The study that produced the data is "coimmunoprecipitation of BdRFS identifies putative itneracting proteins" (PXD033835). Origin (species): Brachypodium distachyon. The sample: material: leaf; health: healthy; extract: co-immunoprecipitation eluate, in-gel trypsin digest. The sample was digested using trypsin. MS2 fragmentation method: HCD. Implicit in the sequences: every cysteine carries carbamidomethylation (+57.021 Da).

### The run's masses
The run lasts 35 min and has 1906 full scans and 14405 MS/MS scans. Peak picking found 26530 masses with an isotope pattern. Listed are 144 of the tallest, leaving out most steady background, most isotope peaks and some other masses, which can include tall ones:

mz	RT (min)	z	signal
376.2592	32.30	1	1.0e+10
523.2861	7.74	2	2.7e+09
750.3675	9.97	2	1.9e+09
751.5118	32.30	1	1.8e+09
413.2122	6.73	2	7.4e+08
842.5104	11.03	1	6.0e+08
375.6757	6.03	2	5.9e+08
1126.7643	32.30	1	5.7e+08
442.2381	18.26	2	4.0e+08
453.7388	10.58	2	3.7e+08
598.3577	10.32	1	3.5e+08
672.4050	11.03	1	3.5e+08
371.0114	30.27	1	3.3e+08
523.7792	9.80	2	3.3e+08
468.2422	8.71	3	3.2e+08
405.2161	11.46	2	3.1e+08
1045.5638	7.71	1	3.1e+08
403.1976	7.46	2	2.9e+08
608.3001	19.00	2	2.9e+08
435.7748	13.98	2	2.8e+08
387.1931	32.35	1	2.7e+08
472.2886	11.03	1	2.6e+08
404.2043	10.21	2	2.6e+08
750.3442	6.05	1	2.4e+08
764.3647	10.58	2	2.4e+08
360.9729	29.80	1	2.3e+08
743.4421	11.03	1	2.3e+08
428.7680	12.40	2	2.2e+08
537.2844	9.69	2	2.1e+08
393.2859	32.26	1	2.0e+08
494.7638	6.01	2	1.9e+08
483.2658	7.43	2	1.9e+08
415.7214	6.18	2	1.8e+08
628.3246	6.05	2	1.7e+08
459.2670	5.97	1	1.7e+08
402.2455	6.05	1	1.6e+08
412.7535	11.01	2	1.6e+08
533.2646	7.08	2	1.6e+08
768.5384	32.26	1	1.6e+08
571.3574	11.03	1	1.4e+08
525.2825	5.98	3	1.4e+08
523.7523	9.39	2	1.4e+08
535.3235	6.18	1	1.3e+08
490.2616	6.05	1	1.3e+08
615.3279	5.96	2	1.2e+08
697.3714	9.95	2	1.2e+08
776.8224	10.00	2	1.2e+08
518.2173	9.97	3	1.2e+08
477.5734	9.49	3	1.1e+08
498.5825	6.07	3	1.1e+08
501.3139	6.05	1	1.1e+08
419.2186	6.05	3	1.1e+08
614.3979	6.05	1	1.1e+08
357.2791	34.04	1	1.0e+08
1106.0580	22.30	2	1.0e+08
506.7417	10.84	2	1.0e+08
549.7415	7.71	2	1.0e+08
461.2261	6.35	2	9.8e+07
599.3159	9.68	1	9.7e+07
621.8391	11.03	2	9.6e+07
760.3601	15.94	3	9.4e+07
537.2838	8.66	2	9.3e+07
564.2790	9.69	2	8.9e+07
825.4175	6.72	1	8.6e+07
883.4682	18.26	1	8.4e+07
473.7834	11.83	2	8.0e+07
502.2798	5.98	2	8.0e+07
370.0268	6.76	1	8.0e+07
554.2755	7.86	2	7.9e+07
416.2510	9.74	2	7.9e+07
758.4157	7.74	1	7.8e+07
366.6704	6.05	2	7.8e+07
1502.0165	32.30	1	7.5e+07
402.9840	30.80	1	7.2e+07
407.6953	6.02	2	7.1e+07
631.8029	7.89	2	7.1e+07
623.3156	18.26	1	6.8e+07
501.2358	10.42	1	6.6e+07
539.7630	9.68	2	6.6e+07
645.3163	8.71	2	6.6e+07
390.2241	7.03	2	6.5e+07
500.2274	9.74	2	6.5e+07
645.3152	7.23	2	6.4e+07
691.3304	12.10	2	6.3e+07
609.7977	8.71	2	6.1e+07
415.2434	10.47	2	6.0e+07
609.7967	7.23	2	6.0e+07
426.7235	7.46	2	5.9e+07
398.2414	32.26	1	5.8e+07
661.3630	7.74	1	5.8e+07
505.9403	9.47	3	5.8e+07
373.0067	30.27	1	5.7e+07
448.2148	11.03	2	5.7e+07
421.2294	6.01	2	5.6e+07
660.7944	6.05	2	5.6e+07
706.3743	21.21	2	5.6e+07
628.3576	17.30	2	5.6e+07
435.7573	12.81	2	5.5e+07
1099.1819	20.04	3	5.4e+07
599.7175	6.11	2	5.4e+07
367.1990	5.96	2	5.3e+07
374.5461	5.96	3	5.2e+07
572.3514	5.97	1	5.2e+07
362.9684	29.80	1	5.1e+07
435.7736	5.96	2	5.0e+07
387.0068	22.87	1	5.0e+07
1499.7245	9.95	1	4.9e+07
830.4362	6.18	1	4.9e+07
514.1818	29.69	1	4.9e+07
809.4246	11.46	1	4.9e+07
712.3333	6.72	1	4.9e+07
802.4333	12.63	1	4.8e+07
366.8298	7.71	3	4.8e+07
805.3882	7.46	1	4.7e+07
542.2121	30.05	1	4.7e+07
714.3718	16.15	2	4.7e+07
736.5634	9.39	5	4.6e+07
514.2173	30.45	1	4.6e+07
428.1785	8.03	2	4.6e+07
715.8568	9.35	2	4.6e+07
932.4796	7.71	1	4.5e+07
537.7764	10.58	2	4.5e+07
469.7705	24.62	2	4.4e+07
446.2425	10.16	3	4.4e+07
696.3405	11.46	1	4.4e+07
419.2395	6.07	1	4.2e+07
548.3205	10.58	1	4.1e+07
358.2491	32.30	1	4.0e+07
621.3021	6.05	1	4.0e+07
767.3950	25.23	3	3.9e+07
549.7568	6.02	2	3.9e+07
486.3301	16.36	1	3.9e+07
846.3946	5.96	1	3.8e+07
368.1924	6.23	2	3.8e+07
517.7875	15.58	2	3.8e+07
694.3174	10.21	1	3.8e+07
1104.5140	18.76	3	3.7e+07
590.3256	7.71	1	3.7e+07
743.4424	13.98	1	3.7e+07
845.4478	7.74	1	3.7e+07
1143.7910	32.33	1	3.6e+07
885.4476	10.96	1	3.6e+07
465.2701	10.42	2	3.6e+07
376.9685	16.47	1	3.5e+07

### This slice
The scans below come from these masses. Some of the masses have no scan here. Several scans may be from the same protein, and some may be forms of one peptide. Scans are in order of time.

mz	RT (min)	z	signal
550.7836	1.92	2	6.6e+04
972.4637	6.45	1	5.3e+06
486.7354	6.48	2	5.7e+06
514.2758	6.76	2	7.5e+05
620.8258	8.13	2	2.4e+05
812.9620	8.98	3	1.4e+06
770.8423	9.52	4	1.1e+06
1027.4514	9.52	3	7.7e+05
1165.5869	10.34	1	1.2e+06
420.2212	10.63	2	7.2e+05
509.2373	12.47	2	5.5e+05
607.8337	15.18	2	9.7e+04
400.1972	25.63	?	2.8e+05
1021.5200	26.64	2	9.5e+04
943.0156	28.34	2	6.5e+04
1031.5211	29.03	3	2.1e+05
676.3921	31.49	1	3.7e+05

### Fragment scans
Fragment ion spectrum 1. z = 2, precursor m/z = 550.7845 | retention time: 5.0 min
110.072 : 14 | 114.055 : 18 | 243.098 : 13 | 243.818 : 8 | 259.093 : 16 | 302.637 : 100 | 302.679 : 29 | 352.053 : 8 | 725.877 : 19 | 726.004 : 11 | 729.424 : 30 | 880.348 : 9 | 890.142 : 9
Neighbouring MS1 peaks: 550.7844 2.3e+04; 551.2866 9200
Peak labels:
114.055 → b1
243.098 → b2
729.424 → y7
Likeliest peptide: (ac)-AEEPATQGKK (prob. 65%)

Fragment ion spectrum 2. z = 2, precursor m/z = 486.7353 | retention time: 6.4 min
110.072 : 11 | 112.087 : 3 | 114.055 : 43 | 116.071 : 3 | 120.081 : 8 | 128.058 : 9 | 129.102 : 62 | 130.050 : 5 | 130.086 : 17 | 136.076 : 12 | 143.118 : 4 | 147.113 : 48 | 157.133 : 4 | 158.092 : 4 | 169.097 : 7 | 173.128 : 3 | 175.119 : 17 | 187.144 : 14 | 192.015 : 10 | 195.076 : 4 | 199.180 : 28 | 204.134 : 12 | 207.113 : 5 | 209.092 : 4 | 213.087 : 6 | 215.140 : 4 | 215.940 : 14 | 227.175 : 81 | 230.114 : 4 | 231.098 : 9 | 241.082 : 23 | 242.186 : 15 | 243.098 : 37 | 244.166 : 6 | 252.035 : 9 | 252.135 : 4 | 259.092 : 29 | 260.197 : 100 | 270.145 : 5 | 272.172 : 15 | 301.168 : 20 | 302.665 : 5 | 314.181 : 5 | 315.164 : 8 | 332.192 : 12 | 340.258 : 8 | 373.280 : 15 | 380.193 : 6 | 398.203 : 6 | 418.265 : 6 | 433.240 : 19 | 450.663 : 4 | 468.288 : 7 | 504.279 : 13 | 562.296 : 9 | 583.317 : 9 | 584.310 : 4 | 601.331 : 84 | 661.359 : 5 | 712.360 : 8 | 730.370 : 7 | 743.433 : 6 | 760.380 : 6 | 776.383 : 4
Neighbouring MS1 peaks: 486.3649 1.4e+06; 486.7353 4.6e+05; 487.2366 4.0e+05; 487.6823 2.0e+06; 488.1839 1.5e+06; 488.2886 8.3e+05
Peak labels:
114.055 → b1
129.102 → y1-H2O
130.086 → y1-NH3
147.113 → y1
204.134 → y2
243.098 → b2
252.135 → internal PAT-H2O
270.145 → internal PAT
301.168 → y6^2
314.181 → y3-H2O
315.164 → y3-NH3
332.192 → y3
398.203 → internal PATQ
433.240 → y4
504.279 → y5
583.317 → y6-H2O
584.310 → y6-NH3
601.331 → y6
712.360 → y7-H2O
730.370 → y7
Likeliest peptide: (ac)-AEEPATQGK (prob. 99%)

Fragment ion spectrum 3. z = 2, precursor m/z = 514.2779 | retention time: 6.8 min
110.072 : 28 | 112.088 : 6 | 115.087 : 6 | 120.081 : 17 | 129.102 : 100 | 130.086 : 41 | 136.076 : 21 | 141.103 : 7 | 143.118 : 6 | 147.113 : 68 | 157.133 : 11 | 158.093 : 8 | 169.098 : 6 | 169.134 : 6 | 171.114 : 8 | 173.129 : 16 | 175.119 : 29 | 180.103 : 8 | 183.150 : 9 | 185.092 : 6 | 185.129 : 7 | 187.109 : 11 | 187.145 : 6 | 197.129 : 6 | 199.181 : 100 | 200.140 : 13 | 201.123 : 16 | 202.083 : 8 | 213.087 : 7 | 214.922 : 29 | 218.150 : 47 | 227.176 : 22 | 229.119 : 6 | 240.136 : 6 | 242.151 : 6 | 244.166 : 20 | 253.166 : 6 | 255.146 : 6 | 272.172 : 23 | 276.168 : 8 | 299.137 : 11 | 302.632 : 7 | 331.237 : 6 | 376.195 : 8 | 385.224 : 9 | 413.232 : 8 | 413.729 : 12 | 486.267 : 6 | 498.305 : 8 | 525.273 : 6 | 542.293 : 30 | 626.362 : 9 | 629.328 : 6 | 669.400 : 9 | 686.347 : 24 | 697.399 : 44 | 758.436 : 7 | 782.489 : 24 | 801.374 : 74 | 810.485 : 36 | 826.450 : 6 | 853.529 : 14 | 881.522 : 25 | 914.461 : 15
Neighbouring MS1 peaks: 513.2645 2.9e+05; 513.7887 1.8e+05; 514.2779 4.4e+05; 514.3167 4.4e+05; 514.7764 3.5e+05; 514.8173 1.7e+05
Peak labels:
129.102 → y1-H2O
130.086 → y1-NH3
147.113 → y1
199.181 → a2
227.176 → b2
244.166 → y2
299.137 → internal PSN
542.293 → y5
629.328 → y6
686.347 → y7
801.374 → y8
914.461 → y9
Likeliest peptide: LLDGSPSNPK (prob. 99%)

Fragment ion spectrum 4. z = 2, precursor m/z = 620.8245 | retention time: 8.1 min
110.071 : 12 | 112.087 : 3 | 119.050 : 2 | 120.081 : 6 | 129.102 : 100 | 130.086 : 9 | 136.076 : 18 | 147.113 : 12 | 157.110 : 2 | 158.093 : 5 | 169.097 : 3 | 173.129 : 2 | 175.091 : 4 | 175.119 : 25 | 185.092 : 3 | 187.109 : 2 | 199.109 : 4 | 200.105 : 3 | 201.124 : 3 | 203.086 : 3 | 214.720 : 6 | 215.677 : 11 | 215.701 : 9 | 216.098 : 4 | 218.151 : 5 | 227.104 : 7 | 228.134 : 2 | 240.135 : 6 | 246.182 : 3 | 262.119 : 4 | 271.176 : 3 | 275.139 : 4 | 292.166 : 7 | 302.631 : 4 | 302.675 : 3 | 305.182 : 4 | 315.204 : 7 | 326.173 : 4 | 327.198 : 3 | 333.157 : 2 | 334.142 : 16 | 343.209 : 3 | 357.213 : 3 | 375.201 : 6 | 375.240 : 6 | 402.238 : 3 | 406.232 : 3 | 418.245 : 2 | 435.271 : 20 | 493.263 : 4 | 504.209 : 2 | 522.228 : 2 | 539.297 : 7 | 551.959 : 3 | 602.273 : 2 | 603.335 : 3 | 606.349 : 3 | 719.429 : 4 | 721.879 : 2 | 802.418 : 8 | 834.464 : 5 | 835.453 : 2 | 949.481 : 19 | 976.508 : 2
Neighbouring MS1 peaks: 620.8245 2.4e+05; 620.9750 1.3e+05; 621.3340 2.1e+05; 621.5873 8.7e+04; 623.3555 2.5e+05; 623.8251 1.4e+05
Peak labels:
129.102 → y1-H2O
130.086 → y1-NH3
136.076 → immonium Y
147.113 → y1
201.124 → y2-NH3
218.151 → y2
275.139 → b2-NH3
292.166 → b2
305.182 → y3
406.232 → y4
493.263 → y5
504.209 → b4-H2O
522.228 → b4
539.297 → y10^2
606.349 → y6
719.429 → y7
834.464 → y8
949.481 → y9
Likeliest peptide: YKDDLLSTSAK (prob. 99%)

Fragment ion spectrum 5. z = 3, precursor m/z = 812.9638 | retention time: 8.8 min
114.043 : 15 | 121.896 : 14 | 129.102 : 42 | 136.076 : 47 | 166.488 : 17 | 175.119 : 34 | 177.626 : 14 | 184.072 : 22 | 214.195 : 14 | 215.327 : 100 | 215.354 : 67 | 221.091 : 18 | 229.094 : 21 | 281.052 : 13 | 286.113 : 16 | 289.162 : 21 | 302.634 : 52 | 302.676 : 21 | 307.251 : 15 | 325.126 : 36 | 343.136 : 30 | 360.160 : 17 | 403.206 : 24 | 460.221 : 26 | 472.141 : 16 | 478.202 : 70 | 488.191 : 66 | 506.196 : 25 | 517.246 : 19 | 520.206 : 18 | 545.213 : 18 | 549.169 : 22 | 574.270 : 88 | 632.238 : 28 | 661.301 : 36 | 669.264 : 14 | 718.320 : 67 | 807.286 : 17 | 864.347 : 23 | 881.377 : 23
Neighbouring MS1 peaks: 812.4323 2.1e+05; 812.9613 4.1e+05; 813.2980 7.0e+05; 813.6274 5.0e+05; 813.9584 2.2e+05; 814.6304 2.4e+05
Peak labels: none made
Likeliest peptide: none found

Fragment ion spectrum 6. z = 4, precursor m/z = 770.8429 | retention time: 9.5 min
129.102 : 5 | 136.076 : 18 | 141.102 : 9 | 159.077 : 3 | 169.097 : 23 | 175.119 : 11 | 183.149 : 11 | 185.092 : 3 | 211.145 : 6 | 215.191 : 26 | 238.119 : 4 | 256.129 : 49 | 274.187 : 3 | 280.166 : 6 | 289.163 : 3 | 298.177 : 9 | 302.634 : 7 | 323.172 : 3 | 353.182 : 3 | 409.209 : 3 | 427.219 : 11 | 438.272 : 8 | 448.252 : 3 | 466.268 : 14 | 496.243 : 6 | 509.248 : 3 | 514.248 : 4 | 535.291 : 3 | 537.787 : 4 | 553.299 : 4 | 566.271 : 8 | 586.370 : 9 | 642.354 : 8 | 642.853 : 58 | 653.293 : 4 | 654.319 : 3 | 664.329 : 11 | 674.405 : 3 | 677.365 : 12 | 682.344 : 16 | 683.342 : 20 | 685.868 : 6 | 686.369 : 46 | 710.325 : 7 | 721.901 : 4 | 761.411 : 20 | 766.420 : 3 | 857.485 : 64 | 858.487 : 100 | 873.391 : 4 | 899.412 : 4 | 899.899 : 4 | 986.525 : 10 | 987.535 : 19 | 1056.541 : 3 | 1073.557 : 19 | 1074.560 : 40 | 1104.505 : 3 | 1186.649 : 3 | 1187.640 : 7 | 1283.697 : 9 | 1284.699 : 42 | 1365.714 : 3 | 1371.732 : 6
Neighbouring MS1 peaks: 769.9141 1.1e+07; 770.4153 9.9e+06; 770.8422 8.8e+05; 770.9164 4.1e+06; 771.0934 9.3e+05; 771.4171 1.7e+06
Peak labels:
136.076 → immonium Y
169.097 → b3-NH3^2
175.119 → y1
289.163 → y3
509.248 → y5
566.271 → y6
710.325 → y8
873.391 → y9
Likeliest peptide: KPQGEESYGSGYGNRPQGGEEYGSGGYGGR (prob. 90%)

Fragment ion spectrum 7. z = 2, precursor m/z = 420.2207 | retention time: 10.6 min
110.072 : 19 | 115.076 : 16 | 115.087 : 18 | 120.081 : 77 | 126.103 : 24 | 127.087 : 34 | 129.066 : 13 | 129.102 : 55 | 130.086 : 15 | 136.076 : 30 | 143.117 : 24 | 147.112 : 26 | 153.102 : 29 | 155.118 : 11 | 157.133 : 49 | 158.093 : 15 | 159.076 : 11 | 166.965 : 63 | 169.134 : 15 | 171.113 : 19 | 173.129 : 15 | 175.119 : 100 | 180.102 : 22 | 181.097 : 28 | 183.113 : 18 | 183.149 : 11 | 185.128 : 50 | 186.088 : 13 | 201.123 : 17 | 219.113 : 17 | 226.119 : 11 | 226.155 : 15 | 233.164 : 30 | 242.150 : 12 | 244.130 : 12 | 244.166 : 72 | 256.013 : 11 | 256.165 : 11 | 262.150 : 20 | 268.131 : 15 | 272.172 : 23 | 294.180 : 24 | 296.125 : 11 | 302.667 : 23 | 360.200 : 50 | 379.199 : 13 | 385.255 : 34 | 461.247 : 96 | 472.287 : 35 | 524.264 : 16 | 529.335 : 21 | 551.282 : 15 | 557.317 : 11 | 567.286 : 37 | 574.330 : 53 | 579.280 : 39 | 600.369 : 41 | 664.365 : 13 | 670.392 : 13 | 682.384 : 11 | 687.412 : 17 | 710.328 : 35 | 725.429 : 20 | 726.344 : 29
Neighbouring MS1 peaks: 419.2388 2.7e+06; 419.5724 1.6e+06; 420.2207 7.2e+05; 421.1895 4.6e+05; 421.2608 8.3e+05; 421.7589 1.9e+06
Peak labels:
120.081 → immonium F
129.102 → y1-H2O
130.086 → y1-NH3
147.112 → y1
233.164 → a2
379.199 → y3
579.280 → y5
726.344 → y6
Likeliest peptide: LFAETMK (prob. 98%)

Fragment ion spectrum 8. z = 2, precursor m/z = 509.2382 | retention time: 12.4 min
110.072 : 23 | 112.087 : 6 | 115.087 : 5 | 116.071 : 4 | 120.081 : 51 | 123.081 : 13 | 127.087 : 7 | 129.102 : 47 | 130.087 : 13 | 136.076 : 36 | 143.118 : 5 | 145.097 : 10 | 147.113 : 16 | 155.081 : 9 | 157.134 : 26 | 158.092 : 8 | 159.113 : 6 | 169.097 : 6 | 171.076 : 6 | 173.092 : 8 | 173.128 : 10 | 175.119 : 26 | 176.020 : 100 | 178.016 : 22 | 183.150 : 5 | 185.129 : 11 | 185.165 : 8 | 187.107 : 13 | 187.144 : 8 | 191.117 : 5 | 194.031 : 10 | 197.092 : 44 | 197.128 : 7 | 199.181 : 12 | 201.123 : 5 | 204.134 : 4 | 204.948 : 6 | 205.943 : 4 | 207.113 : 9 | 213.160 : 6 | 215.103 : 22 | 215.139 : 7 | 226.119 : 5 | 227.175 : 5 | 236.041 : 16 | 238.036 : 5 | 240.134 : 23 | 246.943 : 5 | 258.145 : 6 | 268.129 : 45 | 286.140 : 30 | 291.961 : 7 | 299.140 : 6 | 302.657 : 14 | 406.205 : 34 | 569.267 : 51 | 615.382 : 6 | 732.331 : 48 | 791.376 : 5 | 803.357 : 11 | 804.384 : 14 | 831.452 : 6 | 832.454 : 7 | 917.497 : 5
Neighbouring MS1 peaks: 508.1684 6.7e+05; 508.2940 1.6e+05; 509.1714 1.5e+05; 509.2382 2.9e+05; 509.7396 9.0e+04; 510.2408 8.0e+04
Peak labels:
112.087 → immonium R-NH3
136.076 → immonium Y
158.092 → y1-NH3
175.119 → y1
187.107 → a2
197.092 → b2-H2O
215.103 → b2
258.145 → a3
268.129 → b3-H2O
286.140 → b3
406.205 → y4
569.267 → y5
732.331 → y6
Likeliest peptide: (ac)-ATAYYGSSR (prob. 99%)

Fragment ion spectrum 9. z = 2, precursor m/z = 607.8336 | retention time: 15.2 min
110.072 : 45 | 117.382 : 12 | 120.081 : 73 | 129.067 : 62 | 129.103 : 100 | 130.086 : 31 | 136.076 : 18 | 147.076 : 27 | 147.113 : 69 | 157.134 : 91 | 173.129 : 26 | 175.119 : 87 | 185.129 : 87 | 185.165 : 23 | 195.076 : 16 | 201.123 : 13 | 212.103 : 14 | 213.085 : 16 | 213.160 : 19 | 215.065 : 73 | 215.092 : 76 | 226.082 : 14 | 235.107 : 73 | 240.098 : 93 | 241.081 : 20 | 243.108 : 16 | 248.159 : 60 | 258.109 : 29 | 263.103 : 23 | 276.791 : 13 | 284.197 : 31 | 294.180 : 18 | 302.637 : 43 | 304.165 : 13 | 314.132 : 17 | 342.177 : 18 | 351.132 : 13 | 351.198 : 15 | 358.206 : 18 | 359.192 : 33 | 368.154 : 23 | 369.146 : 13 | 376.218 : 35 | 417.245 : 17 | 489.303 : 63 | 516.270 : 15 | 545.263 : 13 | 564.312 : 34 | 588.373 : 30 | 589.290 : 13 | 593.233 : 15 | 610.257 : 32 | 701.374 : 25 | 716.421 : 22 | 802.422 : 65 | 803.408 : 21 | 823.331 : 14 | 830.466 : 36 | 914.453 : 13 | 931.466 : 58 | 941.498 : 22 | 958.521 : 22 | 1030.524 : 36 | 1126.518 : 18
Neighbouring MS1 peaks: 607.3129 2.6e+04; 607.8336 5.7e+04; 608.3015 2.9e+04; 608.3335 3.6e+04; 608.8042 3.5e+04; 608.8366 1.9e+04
Peak labels:
110.072 → immonium H
120.081 → immonium F
157.134 → a2
175.119 → y1
185.129 → b2
284.197 → b3
304.165 → y2
417.245 → y3
564.312 → y4
701.374 → y5
802.422 → y6
931.466 → y7
1030.524 → y8
Likeliest peptide: ALVETHFIER (prob. 99%)

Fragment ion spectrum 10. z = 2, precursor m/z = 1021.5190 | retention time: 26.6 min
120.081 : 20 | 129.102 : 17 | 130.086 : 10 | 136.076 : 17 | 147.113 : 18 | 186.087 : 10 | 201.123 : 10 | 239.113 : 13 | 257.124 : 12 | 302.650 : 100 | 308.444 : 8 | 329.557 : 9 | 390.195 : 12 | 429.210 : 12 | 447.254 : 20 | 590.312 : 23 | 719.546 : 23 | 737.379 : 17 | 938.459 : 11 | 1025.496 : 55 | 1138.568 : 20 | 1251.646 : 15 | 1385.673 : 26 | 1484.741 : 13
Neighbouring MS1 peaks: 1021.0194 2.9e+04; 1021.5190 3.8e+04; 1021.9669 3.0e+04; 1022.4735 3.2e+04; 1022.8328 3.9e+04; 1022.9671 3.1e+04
Peak labels:
120.081 → immonium F
129.102 → y1-H2O
130.086 → y1-NH3
147.113 → y1
257.124 → internal AGQ
390.195 → y3
429.210 → b5
447.254 → internal SVLF
590.312 → y5
737.379 → y6
1385.673 → y12
1484.741 → y13
Likeliest peptide: ATAGQQVFDSSVLFTVQDK as its M+1 isotope (prob. 90%)

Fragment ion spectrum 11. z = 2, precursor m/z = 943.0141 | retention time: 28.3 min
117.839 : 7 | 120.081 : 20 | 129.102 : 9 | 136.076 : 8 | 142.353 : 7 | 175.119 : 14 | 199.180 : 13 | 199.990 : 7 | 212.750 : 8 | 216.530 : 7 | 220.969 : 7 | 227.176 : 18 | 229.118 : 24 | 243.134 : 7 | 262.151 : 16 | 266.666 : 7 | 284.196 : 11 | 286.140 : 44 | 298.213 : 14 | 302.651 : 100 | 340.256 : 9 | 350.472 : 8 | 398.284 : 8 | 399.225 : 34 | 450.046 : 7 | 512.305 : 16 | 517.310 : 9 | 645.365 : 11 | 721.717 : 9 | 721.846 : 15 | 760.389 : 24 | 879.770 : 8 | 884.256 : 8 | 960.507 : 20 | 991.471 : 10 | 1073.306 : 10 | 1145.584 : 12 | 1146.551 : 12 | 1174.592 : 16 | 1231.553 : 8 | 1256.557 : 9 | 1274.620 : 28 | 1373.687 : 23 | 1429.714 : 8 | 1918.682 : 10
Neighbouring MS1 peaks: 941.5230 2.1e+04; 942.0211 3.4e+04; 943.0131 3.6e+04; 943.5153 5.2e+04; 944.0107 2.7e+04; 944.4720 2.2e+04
Peak labels:
175.119 → y1
229.118 → b2
284.196 → internal LGL
286.140 → b3
399.225 → b4
512.305 → b5
517.310 → y5
645.365 → y6
760.389 → y7
960.507 → y9
1145.584 → y11
1274.620 → y12
1373.687 → y13
Likeliest peptide: DLGLLVENATVDQLGTAR (prob. 99%)

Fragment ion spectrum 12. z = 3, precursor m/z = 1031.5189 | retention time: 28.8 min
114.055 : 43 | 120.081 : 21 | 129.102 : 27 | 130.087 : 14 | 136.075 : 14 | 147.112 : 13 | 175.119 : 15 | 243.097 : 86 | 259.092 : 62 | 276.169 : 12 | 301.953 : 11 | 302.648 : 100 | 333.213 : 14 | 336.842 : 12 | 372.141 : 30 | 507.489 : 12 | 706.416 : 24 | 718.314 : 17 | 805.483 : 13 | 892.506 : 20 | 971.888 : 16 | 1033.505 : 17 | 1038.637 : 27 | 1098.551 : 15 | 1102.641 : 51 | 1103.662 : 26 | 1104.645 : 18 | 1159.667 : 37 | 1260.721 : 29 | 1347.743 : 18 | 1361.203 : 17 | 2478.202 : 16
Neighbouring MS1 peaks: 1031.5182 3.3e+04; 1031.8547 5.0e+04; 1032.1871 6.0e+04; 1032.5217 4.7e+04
Compared with scan 2, the neutral mass is about 2120.08 Da heavier. The peaks in common include that scan's b1, b2 and y1. Moved by the same mass, divided by the ion's charge: scan 2's y6^2 to 1361.203 (y25^2 here).
Peak labels:
114.055 → b1
120.081 → immonium F
129.102 → y1-H2O
130.087 → y1-NH3
147.112 → y1
243.097 → b2
259.092 → internal EE
333.213 → y3
372.141 → b3
706.416 → y6
805.483 → y7
892.506 → y8
1102.641 → y10
1159.667 → y11
1260.721 → y12
1347.743 → y13
1361.203 → y25^2
Likeliest peptide: (ac)-AEEPATQGKKEEEEFSTGPLSVLM(ox)LSVK (prob. 90%)

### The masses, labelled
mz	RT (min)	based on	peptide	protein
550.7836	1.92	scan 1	(ac)-AEEPATQGKK (uncertain)	Small nuclear ribonucleoprotein Sm D2 (I1HVJ4), if the peptide is right
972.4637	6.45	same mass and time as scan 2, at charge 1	(ac)-AEEPATQGK	Small nuclear ribonucleoprotein Sm D2 (I1HVJ4)
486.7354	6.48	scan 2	(ac)-AEEPATQGK	Small nuclear ribonucleoprotein Sm D2 (I1HVJ4)
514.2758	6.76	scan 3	LLDGSPSNPK	ATP-dependent 6-phosphofructokinase (I1H114)
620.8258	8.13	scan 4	YKDDLLSTSAK	Methylcrotonoyl-CoA carboxylase subunit alpha, mitochondrial (I1IGN6)
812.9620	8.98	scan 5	no label	-
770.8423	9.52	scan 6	KPQGEESYGSGYGNRPQGGEEYGSGGYGGR	Uncharacterized protein (I1GZI2)
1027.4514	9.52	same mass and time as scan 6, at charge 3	KPQGEESYGSGYGNRPQGGEEYGSGGYGGR	Uncharacterized protein (I1GZI2)
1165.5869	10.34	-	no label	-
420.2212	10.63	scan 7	LFAETMK	ATP-dependent 6-phosphofructokinase (I1H114)
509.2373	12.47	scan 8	(ac)-ATAYYGSSR	Uncharacterized protein (I1GZI2)
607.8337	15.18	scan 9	ALVETHFIER	Methylcrotonoyl-CoA carboxylase subunit alpha, mitochondrial (I1IGN6)
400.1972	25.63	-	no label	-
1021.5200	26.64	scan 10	ATAGQQVFDSSVLFTVQDK as its M+1 isotope	Methylcrotonoyl-CoA carboxylase subunit alpha, mitochondrial (I1IGN6)
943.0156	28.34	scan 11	DLGLLVENATVDQLGTAR	RuBisCO large subunit-binding protein subunit alpha, chloroplastic (I1IW31)
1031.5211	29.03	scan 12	(ac)-AEEPATQGKKEEEEFSTGPLSVLM(ox)LSVK	Small nuclear ribonucleoprotein Sm D2 (I1HVJ4)
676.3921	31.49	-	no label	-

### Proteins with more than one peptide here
- Scans 2 and 12: 2 peptides of Small nuclear ribonucleoprotein Sm D2 (LOC100831115, I1HVJ4). These scans cover residues 2-29 of its 106 residues. Scan 1 may belong here too.
- Scans 3 and 7: 2 peptides of ATP-dependent 6-phosphofructokinase (LOC100839985, I1H114). These scans cover residues 384-390 and 528-537 of its 551 residues.
- Scans 4, 9 and 10: 3 peptides of Methylcrotonoyl-CoA carboxylase subunit alpha, mitochondrial (LOC100828042, I1IGN6). These scans cover residues 473-493 and 716-734 of its 737 residues.
- Scans 6 and 8: 2 peptides of Uncharacterized protein (LOC100831623, I1GZI2). These scans cover residues 2-10 and 234-263 of its 384 residues.